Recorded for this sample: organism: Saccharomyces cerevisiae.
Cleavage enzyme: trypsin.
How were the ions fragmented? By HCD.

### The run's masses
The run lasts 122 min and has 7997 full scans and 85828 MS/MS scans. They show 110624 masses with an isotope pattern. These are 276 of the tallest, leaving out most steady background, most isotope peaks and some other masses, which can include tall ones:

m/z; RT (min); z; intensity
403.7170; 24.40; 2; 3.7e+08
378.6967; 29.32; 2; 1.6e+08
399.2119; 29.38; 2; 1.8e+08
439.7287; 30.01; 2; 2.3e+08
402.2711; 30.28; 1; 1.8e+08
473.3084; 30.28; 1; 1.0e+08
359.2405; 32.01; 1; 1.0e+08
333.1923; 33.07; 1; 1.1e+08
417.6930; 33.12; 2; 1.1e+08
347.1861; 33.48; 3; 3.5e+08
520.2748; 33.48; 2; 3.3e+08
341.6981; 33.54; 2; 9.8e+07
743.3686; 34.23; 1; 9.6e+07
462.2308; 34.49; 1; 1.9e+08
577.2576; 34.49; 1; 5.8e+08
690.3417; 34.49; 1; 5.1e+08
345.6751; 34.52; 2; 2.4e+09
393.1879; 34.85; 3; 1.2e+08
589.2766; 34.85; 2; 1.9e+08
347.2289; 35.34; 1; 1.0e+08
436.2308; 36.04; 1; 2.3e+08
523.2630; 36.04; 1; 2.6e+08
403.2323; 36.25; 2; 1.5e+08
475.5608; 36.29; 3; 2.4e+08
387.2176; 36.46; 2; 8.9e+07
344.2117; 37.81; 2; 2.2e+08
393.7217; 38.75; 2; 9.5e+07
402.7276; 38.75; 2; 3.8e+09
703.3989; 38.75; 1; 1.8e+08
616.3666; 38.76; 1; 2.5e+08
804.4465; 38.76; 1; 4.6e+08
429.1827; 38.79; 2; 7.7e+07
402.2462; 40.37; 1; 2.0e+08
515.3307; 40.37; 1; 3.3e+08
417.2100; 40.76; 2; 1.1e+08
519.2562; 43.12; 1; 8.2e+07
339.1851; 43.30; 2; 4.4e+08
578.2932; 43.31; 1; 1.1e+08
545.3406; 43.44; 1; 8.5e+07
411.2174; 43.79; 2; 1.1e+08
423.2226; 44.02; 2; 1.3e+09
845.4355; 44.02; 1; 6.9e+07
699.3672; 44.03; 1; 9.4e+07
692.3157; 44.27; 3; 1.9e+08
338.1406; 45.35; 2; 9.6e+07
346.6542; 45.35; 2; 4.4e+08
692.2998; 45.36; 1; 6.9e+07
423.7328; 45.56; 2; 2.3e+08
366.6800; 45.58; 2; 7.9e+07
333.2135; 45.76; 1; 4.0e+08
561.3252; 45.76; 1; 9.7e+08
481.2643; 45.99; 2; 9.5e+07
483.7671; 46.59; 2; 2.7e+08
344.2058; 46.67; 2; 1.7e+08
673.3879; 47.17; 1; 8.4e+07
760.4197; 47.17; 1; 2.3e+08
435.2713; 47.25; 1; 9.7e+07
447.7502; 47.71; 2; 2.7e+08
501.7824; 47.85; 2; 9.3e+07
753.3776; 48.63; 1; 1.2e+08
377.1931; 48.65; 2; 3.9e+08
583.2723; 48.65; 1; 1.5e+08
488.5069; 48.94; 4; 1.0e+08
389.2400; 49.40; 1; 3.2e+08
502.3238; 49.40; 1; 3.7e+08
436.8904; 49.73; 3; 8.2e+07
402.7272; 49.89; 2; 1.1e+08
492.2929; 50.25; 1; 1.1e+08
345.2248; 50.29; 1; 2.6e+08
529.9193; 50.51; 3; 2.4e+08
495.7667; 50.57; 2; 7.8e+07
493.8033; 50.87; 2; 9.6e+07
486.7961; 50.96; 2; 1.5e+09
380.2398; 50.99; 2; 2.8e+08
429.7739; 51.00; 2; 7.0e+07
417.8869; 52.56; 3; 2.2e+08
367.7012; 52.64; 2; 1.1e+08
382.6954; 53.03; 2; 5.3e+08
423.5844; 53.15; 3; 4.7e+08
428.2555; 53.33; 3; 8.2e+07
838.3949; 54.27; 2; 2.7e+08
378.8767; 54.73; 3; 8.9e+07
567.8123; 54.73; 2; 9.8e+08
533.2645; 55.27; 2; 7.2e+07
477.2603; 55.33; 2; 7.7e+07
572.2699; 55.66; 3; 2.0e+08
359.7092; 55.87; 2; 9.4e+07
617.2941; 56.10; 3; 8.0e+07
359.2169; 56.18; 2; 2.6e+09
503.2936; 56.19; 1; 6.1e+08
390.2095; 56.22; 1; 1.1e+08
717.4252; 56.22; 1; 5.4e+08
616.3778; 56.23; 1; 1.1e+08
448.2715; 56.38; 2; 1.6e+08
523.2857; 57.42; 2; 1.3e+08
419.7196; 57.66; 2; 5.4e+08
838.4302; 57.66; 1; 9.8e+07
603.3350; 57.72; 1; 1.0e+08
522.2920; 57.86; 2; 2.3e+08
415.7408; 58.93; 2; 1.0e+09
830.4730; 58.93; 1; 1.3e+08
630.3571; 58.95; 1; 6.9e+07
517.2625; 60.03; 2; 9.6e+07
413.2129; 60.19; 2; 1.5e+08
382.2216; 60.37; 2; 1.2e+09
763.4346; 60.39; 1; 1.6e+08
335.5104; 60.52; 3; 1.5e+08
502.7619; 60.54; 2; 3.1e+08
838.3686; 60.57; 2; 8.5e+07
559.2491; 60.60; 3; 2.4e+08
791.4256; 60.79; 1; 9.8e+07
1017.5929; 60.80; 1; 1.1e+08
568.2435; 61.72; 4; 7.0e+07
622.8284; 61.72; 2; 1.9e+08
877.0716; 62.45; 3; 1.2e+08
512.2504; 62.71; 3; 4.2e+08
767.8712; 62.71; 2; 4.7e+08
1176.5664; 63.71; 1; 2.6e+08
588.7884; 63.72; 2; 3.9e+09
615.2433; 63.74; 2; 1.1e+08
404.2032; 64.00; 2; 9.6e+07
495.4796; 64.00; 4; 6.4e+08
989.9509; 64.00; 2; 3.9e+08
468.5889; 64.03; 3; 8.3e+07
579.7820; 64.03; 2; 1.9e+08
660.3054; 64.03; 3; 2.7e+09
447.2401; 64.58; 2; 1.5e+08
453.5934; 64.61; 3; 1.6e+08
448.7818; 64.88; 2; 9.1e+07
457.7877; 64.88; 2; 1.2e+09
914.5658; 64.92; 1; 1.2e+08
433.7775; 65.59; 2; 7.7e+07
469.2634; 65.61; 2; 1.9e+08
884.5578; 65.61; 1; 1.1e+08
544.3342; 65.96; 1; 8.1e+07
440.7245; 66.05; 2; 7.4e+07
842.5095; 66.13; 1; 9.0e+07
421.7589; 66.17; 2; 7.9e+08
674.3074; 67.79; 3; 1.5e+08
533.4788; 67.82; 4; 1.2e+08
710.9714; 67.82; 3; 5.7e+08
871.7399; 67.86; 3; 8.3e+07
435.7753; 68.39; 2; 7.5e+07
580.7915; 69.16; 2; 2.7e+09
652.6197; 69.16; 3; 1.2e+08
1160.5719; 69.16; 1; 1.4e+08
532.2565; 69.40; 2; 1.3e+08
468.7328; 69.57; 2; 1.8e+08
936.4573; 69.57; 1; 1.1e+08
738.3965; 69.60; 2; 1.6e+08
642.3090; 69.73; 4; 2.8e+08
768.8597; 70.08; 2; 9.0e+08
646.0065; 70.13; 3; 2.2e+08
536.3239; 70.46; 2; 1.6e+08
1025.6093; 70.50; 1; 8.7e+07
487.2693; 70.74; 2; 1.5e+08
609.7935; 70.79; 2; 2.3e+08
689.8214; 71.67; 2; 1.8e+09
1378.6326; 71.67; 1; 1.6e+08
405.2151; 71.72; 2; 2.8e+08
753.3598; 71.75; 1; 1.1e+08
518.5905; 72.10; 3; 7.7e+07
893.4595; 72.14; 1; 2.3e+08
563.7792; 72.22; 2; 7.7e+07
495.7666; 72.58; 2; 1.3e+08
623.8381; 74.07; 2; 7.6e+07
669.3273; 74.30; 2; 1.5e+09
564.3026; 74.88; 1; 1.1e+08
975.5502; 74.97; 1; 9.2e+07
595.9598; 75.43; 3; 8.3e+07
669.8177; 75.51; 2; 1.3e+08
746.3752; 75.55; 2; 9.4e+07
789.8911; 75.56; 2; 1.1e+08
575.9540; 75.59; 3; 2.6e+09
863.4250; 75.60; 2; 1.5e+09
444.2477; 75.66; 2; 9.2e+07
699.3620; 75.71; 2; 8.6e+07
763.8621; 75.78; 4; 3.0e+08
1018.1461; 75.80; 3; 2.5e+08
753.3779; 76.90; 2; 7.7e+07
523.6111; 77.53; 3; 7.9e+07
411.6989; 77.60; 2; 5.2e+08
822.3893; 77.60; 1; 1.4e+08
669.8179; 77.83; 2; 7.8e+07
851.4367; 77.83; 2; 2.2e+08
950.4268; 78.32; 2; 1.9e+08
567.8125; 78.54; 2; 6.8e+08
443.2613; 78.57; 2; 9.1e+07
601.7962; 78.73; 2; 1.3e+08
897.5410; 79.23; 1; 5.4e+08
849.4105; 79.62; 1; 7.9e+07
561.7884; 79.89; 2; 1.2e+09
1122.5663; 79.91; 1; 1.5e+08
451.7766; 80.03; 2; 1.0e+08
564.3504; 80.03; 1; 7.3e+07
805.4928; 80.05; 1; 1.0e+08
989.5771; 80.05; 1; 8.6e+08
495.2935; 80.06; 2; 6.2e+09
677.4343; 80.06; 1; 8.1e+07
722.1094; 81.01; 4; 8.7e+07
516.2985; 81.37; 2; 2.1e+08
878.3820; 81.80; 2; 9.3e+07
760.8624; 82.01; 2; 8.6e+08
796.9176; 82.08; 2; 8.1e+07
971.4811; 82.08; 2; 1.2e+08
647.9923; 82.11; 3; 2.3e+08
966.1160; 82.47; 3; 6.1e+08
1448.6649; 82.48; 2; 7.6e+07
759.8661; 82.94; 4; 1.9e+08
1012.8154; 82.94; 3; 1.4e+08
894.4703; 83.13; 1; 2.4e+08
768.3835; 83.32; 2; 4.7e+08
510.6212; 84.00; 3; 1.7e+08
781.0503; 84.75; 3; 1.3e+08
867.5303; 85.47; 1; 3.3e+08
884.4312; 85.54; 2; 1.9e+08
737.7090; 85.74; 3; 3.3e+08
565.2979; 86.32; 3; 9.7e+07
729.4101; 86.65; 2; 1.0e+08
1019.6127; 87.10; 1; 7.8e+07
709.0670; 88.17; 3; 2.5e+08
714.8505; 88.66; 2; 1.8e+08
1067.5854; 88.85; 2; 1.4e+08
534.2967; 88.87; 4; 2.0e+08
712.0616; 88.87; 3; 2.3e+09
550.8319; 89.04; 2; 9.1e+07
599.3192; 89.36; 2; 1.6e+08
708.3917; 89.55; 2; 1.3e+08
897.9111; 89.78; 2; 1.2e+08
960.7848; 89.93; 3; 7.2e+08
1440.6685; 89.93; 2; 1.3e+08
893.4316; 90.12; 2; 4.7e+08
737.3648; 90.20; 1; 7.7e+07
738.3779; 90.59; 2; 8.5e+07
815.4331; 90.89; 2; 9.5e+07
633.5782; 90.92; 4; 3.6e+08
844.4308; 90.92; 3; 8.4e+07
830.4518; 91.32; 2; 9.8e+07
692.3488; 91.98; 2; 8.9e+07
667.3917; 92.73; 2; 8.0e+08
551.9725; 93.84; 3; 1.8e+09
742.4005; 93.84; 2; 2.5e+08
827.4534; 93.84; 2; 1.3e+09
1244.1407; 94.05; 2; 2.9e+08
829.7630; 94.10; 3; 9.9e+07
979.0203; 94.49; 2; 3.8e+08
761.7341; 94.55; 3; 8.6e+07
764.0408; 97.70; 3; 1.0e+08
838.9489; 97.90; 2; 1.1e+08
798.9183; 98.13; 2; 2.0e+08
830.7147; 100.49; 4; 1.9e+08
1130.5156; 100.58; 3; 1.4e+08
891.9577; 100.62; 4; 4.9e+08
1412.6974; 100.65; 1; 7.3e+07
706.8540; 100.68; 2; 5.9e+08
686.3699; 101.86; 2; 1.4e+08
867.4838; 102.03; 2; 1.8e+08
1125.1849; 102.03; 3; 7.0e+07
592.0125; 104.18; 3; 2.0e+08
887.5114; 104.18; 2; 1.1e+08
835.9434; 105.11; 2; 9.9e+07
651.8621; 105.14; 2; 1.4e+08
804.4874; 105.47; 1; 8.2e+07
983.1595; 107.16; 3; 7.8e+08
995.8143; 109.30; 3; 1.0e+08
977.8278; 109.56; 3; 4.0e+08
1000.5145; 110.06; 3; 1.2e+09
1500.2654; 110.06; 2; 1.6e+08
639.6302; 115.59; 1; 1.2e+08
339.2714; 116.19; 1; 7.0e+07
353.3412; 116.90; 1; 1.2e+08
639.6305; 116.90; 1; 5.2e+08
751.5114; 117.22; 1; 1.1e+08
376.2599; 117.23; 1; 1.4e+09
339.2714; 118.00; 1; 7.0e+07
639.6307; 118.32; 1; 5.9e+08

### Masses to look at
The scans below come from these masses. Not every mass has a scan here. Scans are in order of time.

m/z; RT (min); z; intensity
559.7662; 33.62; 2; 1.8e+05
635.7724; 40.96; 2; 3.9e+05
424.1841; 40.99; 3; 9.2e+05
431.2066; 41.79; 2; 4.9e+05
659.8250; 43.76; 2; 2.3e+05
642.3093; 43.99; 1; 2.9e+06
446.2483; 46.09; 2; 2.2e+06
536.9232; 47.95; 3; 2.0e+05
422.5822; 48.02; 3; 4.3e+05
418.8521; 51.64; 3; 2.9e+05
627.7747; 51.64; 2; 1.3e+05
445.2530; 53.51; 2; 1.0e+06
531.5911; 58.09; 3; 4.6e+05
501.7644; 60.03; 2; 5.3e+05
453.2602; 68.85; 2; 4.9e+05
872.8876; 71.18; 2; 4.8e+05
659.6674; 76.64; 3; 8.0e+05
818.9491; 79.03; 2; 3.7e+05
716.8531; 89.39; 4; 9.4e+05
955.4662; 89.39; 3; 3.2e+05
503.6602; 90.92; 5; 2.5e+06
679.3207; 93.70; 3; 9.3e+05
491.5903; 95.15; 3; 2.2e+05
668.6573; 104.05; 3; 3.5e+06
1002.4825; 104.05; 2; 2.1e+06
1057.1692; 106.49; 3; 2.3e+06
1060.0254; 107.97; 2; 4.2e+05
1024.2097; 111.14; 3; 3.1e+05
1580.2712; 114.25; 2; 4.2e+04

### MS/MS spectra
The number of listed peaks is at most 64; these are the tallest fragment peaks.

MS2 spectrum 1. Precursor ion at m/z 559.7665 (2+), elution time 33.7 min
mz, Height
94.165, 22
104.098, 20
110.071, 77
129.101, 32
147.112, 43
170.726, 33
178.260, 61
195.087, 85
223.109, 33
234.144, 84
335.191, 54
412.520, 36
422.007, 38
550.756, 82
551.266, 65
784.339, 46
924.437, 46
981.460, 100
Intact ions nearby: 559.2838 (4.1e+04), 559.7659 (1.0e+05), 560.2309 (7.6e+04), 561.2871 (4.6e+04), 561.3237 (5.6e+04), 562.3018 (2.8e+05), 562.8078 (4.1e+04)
Match: HGSAC[+71.0371]ASVTSK
Est. probability: 0.90
Also possible: none
Peaks accounted for:
H immonium: 110.071
y1-18: 129.101
y1: 147.112
b2: 195.087
y2: 234.144
y3: 335.191
prec-18(2+): 550.756
b8: 784.339
y9: 924.437
y10: 981.460

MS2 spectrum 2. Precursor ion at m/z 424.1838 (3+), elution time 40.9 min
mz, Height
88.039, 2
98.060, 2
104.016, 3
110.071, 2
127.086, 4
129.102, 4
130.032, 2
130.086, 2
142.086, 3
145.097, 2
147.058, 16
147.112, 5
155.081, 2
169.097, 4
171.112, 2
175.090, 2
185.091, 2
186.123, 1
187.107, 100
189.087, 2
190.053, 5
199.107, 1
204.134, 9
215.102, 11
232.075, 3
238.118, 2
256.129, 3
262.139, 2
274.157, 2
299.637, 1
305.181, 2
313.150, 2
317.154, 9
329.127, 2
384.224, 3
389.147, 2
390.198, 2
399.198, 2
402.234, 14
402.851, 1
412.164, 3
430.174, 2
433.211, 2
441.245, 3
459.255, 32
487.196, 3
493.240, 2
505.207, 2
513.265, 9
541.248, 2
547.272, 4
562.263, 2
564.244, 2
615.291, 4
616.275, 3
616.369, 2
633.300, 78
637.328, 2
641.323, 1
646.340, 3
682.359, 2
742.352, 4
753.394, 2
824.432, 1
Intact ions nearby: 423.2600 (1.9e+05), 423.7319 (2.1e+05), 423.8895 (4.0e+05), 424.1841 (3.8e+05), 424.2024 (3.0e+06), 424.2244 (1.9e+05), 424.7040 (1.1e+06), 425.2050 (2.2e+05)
Match: (+42.01)-M(+15.99)DTSHEIHDK
Est. probability: 0.90
Also possible: none
Peaks accounted for:
D immonium: 88.039
H immonium: 110.071
y1-18: 129.102
y1-17: 130.086
y1: 147.112
b1: 190.053
y2: 262.139
y3: 399.198
prec-64(3+): 402.851
y7(2+): 433.211
b8(2+): 505.207
y9(2+): 541.248
y5: 641.323

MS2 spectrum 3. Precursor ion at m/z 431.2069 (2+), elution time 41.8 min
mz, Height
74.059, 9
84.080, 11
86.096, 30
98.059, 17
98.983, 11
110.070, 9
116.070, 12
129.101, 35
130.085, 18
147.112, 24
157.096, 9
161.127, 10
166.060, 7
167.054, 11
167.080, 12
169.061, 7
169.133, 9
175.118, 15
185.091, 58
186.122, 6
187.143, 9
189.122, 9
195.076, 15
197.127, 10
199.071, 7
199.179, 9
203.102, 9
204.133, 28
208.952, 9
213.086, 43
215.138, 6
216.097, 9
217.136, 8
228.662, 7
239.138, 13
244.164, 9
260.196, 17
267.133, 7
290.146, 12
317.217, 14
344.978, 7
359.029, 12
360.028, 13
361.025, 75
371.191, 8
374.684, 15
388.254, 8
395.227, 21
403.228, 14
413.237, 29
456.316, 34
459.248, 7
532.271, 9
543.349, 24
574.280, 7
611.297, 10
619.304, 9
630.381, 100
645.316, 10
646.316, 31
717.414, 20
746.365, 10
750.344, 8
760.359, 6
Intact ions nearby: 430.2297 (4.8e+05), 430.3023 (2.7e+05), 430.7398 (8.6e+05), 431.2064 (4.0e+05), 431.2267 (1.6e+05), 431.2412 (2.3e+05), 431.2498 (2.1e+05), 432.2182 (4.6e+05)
Match: TNNELDR
Est. probability: 0.90
Also possible: none
Peaks accounted for:
a1: 74.059
L/I immonium: 86.096
y1: 175.118
b2-17: 199.071
b2: 216.097
y2: 290.146
y3: 403.228
y4: 532.271
y5: 646.316
y6: 760.359

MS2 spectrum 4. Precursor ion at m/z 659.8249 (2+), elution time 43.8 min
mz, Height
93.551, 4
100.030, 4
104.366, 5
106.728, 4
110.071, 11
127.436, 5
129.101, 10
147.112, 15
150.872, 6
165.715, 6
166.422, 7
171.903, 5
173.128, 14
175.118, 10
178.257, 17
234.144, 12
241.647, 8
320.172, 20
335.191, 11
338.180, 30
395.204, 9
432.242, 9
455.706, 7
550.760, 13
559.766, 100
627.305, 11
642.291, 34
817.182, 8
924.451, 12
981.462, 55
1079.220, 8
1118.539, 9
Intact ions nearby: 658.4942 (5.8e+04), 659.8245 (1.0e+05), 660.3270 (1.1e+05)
Compared with scan 1, the neutral mass is about 200.12 Da heavier. The peaks in common include that scan's y1, y2, y3, y9 and y10. Shifted by that mass: scan 1's b2 to 395.204 (b4 here).
Match: ISHGSAC[+71.0371]ASVTSK
Est. probability: 0.90
Also possible: none
Peaks accounted for:
H immonium: 110.071
y1-18: 129.101
y1: 147.112
a2: 173.128
y2: 234.144
b3-18: 320.172
y3: 335.191
b3: 338.180
b4: 395.204
y11-18(2+): 550.760
y11(2+): 559.766
y9: 924.451
y10: 981.462
y11: 1118.539

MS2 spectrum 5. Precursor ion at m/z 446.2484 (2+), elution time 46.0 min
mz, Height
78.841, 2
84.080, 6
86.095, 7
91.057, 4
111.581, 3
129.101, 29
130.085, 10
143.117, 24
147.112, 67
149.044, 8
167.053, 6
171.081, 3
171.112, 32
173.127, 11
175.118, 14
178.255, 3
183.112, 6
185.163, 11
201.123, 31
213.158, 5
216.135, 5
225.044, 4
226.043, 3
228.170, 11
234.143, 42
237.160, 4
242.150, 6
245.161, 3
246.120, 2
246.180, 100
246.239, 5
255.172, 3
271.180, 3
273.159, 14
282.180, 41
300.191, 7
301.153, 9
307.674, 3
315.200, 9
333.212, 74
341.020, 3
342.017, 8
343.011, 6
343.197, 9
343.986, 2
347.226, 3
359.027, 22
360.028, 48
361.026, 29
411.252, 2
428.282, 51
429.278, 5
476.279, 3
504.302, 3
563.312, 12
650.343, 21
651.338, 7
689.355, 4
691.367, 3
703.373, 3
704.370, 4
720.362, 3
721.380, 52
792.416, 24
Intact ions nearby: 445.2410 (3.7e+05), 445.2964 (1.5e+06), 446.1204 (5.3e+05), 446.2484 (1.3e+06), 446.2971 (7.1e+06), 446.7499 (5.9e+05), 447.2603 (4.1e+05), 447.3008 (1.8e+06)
Match: VAASSTSLR
Est. probability: 0.99
Also possible: none
Peaks accounted for:
L/I immonium: 86.095
a2: 143.117
b2: 171.112
y1: 175.118
b3: 242.150
y4: 476.279
y5: 563.312
y6: 650.343
y7-18: 703.373
y7: 721.380
y8: 792.416

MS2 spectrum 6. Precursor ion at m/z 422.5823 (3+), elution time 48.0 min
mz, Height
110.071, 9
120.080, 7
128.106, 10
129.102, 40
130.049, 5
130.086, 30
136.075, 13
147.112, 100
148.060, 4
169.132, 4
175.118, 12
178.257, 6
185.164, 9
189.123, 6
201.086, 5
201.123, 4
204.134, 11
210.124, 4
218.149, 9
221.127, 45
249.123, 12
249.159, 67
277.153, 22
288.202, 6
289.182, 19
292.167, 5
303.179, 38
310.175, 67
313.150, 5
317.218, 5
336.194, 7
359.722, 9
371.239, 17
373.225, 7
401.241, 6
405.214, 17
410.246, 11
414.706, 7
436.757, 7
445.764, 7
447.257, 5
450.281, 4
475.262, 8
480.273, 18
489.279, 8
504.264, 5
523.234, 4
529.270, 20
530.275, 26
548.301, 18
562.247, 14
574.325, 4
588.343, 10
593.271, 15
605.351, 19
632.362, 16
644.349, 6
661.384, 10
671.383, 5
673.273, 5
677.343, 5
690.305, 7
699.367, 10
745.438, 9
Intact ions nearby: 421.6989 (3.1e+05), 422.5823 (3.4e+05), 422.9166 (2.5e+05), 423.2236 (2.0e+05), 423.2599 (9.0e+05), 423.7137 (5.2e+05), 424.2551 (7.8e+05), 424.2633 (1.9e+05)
Match: RITPHLTASAAK
Est. probability: 0.99
Also possible: none
Peaks accounted for:
H immonium: 110.071
y1-18: 129.102
y1-17: 130.086
y1: 147.112
y2-17: 201.123
y2: 218.149
y3: 289.182
b5(2+): 303.179
b6(2+): 359.722
b3: 371.239
b7-18(2+): 401.241
b7(2+): 410.246
b8-18(2+): 436.757
b8(2+): 445.764
y5: 447.257
b4-18: 450.281
b9-18(2+): 480.273
b9(2+): 489.279
y6: 548.301
b5: 605.351
y7-17: 644.349
y7: 661.384

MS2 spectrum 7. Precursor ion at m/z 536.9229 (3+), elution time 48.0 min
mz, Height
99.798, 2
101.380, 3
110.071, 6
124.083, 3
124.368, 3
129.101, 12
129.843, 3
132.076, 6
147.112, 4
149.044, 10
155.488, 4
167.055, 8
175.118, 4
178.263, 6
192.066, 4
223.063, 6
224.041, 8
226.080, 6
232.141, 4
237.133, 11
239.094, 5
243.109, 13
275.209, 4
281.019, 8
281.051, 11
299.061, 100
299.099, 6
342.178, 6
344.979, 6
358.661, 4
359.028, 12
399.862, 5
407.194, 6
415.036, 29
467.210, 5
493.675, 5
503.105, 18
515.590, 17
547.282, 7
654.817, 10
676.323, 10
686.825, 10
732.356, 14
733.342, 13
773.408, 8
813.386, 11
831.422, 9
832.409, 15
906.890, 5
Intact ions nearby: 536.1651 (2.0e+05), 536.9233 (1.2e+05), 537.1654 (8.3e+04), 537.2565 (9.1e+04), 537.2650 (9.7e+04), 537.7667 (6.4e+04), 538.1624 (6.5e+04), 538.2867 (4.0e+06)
Match: HVNM(+15.99)GQIHEDSIGR
Est. probability: 0.90
Also possible: none
Peaks accounted for:
H immonium: 110.071
y1: 175.118
y2: 232.141
b2: 237.133
y7(2+): 407.194
prec-64(3+): 515.590
y5: 547.282
y12-64(2+): 654.817
y6: 676.323
y12(2+): 686.825
y7: 813.386

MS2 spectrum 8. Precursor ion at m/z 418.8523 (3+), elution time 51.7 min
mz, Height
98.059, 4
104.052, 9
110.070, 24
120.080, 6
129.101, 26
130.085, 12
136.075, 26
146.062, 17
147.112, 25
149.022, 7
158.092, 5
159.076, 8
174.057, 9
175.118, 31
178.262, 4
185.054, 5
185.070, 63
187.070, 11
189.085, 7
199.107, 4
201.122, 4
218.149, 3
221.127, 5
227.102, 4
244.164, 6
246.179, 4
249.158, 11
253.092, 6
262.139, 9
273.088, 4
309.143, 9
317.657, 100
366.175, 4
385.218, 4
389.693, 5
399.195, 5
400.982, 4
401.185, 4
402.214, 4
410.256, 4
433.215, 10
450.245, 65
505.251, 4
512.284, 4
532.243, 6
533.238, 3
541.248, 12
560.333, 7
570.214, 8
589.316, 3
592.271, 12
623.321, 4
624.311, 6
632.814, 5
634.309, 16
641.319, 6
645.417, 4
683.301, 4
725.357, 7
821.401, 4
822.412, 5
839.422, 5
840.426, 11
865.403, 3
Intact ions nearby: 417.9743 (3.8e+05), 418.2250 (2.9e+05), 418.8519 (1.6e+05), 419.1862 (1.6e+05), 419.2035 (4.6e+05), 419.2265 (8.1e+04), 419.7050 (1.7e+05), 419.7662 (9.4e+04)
Relative to scan 2, this peptide measures about 15.99 Da lighter. Recurring here: scan 2's y1, y2, y3, y5, y7(2+) and y9(2+). Moved by the same mass: scan 2's b1 to 174.057.
Match: (+42.01)-MDTSHEIHDK
Est. probability: 0.99
Also possible: none
Peaks accounted for:
M immonium: 104.052
H immonium: 110.070
y1-18: 129.101
y1-17: 130.085
a1: 146.062
y1: 147.112
b1: 174.057
y2: 262.139
internal IHD: 366.175
y6(2+): 389.693
y3: 399.195
y7(2+): 433.215
y4: 512.284
y9-18(2+): 532.243
y9(2+): 541.248
y5-18: 623.321
y5: 641.319
y7: 865.403

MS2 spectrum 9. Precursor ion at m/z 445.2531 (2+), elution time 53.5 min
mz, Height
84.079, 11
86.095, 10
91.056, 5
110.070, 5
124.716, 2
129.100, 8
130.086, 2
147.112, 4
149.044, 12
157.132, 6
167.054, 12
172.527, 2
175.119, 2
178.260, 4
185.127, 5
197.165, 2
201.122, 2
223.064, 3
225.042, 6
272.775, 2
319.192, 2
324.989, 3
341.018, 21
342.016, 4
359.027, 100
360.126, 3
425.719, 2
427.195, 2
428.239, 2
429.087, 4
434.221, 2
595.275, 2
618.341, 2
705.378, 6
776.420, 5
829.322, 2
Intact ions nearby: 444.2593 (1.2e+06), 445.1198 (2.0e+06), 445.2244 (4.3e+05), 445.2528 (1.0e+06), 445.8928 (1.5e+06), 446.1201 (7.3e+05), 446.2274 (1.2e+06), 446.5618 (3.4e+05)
Match: IASALDTAK
Est. probability: 0.99
Also possible: none
Peaks accounted for:
K-17 immonium: 84.079
L/I immonium: 86.095
y1-18: 129.100
y1-17: 130.086
y1: 147.112
a2: 157.132
b2: 185.127
y2-17: 201.122
y3: 319.192
y4: 434.221
y6: 618.341
y7: 705.378
y8: 776.420

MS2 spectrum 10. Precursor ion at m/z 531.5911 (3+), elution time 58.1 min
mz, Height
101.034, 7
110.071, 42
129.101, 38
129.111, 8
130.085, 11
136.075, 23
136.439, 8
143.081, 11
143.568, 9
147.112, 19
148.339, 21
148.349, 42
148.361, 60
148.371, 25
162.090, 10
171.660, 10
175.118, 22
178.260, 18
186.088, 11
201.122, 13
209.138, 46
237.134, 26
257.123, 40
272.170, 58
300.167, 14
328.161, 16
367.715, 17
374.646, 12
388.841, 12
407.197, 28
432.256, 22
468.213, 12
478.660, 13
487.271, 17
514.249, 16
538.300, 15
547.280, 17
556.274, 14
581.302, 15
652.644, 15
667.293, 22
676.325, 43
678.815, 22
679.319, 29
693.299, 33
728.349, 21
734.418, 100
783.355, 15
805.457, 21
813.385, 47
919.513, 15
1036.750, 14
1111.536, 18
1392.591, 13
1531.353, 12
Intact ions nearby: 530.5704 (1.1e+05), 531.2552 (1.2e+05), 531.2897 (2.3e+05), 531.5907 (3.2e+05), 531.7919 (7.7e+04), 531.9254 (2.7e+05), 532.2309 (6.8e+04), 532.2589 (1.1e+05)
Against scan 7, this peptide measures about 16.00 Da lighter. Recurring here: scan 7's b2, y1, y5, y6, y7 and y7(2+). Moved by the same mass, divided by the ion's charge: scan 7's y12(2+) to 678.815.
Match: HVNMGQIHEDSIGR
Est. probability: 0.99
Also possible: none
Peaks accounted for:
H immonium: 110.071
R immonium: 129.111
y1: 175.118
a2: 209.138
b2: 237.134
y7(2+): 407.197
y4: 432.256
y5: 547.280
y10(2+): 556.274
b6: 667.293
y6: 676.325
y12(2+): 678.815
y12(2+) iso1: 679.319
y13(2+): 728.349
y7: 813.385
y10: 1111.536

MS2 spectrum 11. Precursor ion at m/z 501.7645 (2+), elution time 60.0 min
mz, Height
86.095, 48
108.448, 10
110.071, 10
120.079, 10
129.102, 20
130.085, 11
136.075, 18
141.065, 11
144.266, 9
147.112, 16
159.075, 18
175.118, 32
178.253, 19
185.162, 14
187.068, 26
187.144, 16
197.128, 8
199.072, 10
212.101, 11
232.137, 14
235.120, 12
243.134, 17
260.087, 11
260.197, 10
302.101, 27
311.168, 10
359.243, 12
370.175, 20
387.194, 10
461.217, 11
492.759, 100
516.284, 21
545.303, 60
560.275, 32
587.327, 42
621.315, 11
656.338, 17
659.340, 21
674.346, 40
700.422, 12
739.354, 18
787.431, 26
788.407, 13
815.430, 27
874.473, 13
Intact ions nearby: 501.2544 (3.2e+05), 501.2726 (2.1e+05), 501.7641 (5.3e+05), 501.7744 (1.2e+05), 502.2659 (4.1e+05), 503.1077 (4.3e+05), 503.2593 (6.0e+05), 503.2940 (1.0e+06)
Match: QSLEGEAIR
Est. probability: 0.99
Also possible: none
Peaks accounted for:
L/I immonium: 86.095
y1: 175.118
b2-17: 199.072
b3-18: 311.168
y3: 359.243
prec-18(2+): 492.759
y5: 545.303
y6-18: 656.338
y6: 674.346
y7: 787.431
y8: 874.473

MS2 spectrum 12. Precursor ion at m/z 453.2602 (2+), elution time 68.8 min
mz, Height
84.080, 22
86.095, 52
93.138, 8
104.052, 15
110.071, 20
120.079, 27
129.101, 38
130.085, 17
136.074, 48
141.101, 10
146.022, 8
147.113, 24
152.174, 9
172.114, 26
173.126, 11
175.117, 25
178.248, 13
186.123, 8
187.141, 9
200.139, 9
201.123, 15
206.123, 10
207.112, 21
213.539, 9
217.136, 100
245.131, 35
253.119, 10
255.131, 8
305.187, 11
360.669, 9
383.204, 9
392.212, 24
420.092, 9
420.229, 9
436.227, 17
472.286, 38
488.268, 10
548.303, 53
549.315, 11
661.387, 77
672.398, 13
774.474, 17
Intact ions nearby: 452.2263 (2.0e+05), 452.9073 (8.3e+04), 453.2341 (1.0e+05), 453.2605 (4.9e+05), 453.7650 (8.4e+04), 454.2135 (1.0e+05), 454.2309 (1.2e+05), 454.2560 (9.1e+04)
Match: MLIGVSGTK
Est. probability: 0.99
Also possible: none
Peaks accounted for:
K-17 immonium: 84.080
L/I immonium: 86.095
M immonium: 104.052
y1-18: 129.101
y1-17: 130.085
y1: 147.113
a2: 217.136
b2: 245.131
y3: 305.187
y4: 392.212
y6: 548.303
y7: 661.387
y8: 774.474

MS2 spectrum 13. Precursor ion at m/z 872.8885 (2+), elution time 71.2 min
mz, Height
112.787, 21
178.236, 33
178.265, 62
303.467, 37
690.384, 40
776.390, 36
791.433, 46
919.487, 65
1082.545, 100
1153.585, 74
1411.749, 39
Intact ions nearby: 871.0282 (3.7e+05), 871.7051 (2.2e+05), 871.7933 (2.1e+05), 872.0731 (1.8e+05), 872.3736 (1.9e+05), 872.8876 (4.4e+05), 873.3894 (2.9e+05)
Match: DAM(+15.99)EEAYQTTALTER
Est. probability: 0.90
Also possible: none
Peaks accounted for:
y6: 690.384
y7: 791.433
y8: 919.487
y9: 1082.545
y10: 1153.585

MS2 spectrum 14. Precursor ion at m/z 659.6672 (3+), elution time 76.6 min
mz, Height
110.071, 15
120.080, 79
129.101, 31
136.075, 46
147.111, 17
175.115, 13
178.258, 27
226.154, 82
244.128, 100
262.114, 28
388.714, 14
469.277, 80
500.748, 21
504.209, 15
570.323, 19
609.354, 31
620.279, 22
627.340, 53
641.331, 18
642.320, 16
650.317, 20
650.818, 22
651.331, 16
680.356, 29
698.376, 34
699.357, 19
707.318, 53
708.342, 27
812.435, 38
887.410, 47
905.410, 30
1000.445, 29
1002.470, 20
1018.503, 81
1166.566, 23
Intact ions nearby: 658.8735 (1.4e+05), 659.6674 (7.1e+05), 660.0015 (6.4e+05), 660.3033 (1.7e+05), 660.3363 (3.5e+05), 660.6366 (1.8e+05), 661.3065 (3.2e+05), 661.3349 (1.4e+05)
Match: YFTHASPTLFNAGTPKPQ
Est. probability: 0.99
Also possible: none
Peaks accounted for:
H immonium: 110.071
F immonium: 120.080
Y immonium: 136.075
internal PK: 226.154
y2: 244.128
y4: 469.277
b9-18(2+): 500.748
y5: 570.323
b5: 620.279
y6: 627.340
y7: 698.376
b6: 707.318
y8: 812.435
b8-18: 887.410
b8: 905.410
b9: 1018.503

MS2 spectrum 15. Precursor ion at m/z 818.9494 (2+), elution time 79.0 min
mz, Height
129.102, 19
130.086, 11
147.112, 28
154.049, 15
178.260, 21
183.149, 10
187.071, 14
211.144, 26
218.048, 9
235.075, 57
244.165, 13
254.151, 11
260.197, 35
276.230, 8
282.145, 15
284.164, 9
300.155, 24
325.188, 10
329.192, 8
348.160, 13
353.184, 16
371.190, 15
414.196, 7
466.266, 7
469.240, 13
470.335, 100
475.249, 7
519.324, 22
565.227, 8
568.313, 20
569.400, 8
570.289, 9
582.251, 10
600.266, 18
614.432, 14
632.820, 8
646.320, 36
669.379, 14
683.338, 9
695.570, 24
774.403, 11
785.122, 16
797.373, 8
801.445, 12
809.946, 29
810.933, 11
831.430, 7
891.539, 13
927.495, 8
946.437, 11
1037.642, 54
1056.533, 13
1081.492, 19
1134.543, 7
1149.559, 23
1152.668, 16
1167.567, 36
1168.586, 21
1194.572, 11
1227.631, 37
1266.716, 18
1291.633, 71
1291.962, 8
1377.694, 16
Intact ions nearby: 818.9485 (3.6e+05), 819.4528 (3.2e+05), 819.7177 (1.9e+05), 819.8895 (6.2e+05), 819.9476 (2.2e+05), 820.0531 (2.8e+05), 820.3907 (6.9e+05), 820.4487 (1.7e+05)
Match: EGLANDPENKVPLIK
Est. probability: 0.99
Also possible: none
Peaks accounted for:
y1-18: 129.102
y1-17: 130.086
y1: 147.112
internal PL-28: 183.149
b2: 187.071
internal PL: 211.144
y2: 260.197
b3-18: 282.145
b3: 300.155
b4-18: 353.184
b4: 371.190
internal PENK: 469.240
y4: 470.335
y9(2+): 519.324
y10-17(2+): 568.313
y5: 569.400
b6-18: 582.251
b6: 600.266
b12(2+): 632.820
y12(2+): 669.379
prec-18(2+): 809.946
y9: 1037.642
b11-18: 1149.559
y10: 1152.668
b11: 1167.567
y11: 1266.716
b13: 1377.694

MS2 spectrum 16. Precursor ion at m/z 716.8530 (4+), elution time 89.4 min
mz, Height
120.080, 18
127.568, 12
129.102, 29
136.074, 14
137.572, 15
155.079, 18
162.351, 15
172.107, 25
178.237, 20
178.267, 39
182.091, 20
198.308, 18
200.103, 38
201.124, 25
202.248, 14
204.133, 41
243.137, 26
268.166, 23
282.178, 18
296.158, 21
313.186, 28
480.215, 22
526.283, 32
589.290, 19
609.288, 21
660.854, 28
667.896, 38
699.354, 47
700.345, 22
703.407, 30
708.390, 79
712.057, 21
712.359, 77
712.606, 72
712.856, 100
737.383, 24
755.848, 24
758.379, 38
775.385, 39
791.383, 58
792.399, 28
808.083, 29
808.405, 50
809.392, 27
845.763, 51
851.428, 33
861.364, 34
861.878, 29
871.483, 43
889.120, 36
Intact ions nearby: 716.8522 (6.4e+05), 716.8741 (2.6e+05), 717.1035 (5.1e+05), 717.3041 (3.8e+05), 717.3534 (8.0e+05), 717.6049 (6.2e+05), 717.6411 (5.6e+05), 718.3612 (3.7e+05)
Match: QAIETANKADQLANDTENSLKEFEGK
Est. probability: 0.90
Also possible: none
Peaks accounted for:
F immonium: 120.080
y1-18: 129.102
a2: 172.107
b2-18: 182.091
b2: 200.103
y2: 204.133
b3-17: 296.158
b3: 313.186
y9(2+): 526.283
y5: 609.288
prec-18(4+): 712.359
prec-17(4+): 712.606
prec-17(4+) iso1: 712.856
y6: 737.383
y13(2+): 755.848
y14(2+): 791.383
b15(2+): 792.399
y22(3+): 808.405
y24(3+): 889.120

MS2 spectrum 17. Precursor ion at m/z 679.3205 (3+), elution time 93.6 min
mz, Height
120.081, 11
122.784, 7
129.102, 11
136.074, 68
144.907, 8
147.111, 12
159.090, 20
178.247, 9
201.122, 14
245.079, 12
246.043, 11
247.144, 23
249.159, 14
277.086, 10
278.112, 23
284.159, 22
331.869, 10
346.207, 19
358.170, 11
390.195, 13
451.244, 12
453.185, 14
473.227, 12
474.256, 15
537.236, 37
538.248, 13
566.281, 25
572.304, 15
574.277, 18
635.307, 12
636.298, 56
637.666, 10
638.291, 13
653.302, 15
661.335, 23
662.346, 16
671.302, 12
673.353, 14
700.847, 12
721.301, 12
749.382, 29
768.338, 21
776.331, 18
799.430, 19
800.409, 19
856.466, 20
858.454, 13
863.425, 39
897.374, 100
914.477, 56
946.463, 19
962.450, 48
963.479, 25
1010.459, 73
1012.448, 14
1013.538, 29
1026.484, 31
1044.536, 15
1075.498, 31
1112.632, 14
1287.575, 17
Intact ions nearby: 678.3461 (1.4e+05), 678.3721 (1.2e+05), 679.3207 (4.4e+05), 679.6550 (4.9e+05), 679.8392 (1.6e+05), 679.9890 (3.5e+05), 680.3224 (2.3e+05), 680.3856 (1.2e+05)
Match: HAPM(+15.99)ISDEIYNIVM(+15.99)ENK
Est. probability: 0.99
Also possible: none
Peaks accounted for:
y1-18: 129.102
Y immonium: 136.074
y1: 147.111
internal IS: 201.122
internal M(+15.99)E: 277.086
internal YN: 278.112
y3: 390.195
b4: 453.185
y4: 537.236
b5: 566.281
y5-64: 572.304
b6-18: 635.307
y5: 636.298
b6: 653.302
y6: 749.382
b7: 768.338
y7-64: 799.430
y7: 863.425
b8: 897.374
b9-64: 946.463
b9: 1010.459
y8: 1026.484
b11: 1287.575

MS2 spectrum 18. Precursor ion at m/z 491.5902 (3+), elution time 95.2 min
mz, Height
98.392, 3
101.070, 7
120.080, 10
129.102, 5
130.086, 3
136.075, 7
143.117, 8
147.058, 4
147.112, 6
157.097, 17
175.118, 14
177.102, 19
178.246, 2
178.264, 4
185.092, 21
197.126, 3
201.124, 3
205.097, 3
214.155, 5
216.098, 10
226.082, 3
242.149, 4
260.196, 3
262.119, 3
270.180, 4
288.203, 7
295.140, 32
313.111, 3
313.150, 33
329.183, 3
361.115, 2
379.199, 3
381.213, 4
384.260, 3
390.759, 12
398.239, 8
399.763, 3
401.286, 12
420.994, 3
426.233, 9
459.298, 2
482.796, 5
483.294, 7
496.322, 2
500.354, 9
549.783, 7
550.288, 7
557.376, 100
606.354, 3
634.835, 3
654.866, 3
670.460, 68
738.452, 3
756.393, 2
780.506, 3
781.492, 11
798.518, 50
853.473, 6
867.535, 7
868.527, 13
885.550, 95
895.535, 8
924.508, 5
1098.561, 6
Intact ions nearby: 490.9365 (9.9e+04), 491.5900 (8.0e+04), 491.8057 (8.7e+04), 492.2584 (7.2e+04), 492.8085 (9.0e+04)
Match: GFGIC[+71.0371]ADLEHVLK
Est. probability: 0.90
Also possible: none
Peaks accounted for:
F immonium: 120.080
y1-18: 129.102
y1-17: 130.086
y1: 147.112
a2: 177.102
b2: 205.097
y2: 260.196
b3: 262.119
y4: 496.322
y9(2+): 549.783
y9(2+) iso1: 550.288
y11(2+): 634.835
y6: 738.452
y7: 853.473
y8: 924.508
y9: 1098.561

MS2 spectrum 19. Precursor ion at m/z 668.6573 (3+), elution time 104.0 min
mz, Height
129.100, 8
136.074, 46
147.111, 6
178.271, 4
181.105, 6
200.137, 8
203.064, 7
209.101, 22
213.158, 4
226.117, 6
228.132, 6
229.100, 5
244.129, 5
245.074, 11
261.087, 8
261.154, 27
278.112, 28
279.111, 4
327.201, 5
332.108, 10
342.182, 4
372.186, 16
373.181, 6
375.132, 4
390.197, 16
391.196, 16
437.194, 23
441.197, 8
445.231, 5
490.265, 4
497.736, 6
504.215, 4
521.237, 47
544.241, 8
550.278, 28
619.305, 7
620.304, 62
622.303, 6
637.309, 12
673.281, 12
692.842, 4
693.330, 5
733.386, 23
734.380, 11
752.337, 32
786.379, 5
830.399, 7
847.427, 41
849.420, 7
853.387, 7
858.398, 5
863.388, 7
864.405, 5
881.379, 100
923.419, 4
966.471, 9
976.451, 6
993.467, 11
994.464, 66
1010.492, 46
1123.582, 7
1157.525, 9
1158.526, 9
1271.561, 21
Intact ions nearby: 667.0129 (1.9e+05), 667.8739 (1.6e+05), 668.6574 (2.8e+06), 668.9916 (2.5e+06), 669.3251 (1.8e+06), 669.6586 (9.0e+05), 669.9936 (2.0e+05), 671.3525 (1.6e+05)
Match: HAPMISDEIYNIVMENK
Est. probability: 0.99
Also possible: none
Peaks accounted for:
y1-18: 129.100
Y immonium: 136.074
y1: 147.111
a2: 181.105
internal NI-28: 200.137
internal SD: 203.064
b2: 209.101
internal IV: 213.158
internal NI: 228.132
internal PM: 229.100
y2-17: 244.129
internal DE: 245.074
internal ME: 261.087
y2: 261.154
internal YN: 278.112
internal NIV: 327.201
internal SDE: 332.108
internal PMI: 342.182
y3-18: 372.186
internal MEN: 375.132
y3: 390.197
internal IYN: 391.196
b4: 437.194
b8(2+): 441.197
internal YNIV: 490.265
b9(2+): 497.736
y4-17: 504.215
y4: 521.237
internal PMISD: 544.241
b5: 550.278
b6-18: 619.305
y5: 620.304
b6: 637.309
internal PMISDE: 673.281
y6: 733.386
b7: 752.337
y7-17: 830.399
y7: 847.427
a8: 853.387
b8: 881.379
a9: 966.471
b9-18: 976.451
y8-17: 993.467
b9: 994.464
y8: 1010.492
y9: 1123.582
b10: 1157.525
b10 iso1: 1158.526
b11: 1271.561

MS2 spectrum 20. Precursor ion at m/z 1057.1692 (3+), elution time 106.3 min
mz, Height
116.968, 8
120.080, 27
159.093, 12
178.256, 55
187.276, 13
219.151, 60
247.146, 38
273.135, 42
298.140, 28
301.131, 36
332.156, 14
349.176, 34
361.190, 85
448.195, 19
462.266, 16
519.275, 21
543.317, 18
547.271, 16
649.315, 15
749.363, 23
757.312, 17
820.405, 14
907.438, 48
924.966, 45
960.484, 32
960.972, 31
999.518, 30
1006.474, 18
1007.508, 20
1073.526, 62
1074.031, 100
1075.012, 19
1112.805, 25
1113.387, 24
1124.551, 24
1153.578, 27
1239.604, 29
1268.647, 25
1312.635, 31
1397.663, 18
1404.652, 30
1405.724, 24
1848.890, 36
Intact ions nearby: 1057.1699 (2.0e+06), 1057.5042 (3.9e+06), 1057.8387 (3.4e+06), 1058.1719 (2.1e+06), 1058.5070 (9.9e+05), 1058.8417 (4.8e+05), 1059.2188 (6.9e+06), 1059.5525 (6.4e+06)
Match: FVNWFNDTPEAPFSLHNFVSAGTELSDK
Est. probability: 0.90
Also possible: none
Peaks accounted for:
F immonium: 120.080
W immonium: 159.093
a2: 219.151
b2: 247.146
internal NW-28: 273.135
internal PEA: 298.140
internal NW: 301.131
y3: 349.176
b3: 361.190
a4: 519.275
b4: 547.271
y7: 749.363
y8: 820.405
y9: 907.438
y17(2+): 924.966
y18(2+): 960.484
y20(2+): 1073.526
y20(2+) iso1: 1074.031
y11: 1153.578
b22(2+): 1239.604
y13: 1404.652
y17: 1848.890

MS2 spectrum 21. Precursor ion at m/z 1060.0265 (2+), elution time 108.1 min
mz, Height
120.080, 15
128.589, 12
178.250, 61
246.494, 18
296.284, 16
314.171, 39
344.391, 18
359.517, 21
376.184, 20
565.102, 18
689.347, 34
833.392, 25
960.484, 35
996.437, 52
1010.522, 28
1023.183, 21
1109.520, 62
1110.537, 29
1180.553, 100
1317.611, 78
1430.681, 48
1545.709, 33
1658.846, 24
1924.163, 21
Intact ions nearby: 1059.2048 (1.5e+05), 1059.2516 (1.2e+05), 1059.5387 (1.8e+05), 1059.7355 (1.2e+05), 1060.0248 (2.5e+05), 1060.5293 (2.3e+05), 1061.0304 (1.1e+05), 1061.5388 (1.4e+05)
Match: AELFLDIHAIYEEQQGSR
Est. probability: 0.90
Also possible: none
Peaks accounted for:
F immonium: 120.080
b3: 314.171
internal FLD: 376.184
b6: 689.347
y8: 996.437
b9: 1010.522
y9: 1109.520
y10: 1180.553
y11: 1317.611
y12: 1430.681
y13: 1545.709

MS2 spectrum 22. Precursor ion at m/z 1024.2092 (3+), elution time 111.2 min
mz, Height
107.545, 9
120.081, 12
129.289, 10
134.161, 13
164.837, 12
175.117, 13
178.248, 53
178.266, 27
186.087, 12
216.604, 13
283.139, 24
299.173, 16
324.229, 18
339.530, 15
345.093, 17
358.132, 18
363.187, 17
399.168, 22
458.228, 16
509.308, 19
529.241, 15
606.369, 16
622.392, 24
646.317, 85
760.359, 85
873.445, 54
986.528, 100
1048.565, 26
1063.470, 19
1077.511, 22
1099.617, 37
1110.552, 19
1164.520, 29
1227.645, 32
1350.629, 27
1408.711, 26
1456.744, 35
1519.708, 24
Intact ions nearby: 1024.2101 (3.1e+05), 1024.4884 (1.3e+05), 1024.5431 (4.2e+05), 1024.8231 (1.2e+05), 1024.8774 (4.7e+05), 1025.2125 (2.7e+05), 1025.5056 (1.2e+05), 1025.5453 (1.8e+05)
Match: NAPLLLSEFTGSASLLNDGAIIINPWDTK
Est. probability: 0.90
Also possible: none
Peaks accounted for:
F immonium: 120.081
b2: 186.087
b3: 283.139
internal PLL: 324.229
internal NDGA: 358.132
y3: 363.187
internal PWD: 399.168
b5: 509.308
b6: 622.392
y5: 646.317
y6: 760.359
y7: 873.445
y8: 986.528
y9: 1099.617
y13: 1456.744

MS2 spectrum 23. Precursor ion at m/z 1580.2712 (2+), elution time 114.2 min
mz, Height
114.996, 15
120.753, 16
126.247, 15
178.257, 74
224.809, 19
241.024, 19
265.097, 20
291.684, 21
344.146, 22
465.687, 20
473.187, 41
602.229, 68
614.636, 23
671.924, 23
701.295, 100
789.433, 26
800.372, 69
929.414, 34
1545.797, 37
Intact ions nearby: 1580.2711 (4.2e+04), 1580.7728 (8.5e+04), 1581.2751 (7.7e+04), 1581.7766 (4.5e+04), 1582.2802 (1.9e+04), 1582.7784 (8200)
Match: (+42.01)-SDVEEVVEVQEETVVEQTAEVTIEDALK
Est. probability: 0.90
Also possible: none
Peaks accounted for:
b3: 344.146
b4: 473.187
b5: 602.229
b6: 701.295
y7: 789.433
b7: 800.372
b8: 929.414
y14: 1545.797

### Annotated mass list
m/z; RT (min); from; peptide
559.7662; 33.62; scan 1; HGSAC[+71.0371]ASVTSK
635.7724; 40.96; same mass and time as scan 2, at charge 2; (+42.01)-M(+15.99)DTSHEIHDK
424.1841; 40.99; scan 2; (+42.01)-M(+15.99)DTSHEIHDK
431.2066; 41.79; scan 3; TNNELDR
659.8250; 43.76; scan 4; ISHGSAC[+71.0371]ASVTSK
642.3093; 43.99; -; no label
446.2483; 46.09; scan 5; VAASSTSLR
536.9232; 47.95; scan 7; HVNM(+15.99)GQIHEDSIGR
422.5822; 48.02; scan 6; RITPHLTASAAK
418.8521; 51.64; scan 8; (+42.01)-MDTSHEIHDK
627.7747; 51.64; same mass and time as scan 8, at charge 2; (+42.01)-MDTSHEIHDK
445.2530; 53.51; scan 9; IASALDTAK
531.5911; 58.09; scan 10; HVNMGQIHEDSIGR
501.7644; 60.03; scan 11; QSLEGEAIR
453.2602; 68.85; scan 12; MLIGVSGTK
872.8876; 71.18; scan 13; DAM(+15.99)EEAYQTTALTER
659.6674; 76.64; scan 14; YFTHASPTLFNAGTPKPQ
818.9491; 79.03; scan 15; EGLANDPENKVPLIK
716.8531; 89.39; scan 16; QAIETANKADQLANDTENSLKEFEGK
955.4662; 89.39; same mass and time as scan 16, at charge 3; QAIETANKADQLANDTENSLKEFEGK
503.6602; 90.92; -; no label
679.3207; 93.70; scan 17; HAPM(+15.99)ISDEIYNIVM(+15.99)ENK
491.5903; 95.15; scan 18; GFGIC[+71.0371]ADLEHVLK
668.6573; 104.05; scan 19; HAPMISDEIYNIVMENK
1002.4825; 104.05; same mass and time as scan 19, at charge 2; HAPMISDEIYNIVMENK
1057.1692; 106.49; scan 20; FVNWFNDTPEAPFSLHNFVSAGTELSDK
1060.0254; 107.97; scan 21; AELFLDIHAIYEEQQGSR
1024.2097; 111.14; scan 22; NAPLLLSEFTGSASLLNDGAIIINPWDTK
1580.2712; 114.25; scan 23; (+42.01)-SDVEEVVEVQEETVVEQTAEVTIEDALK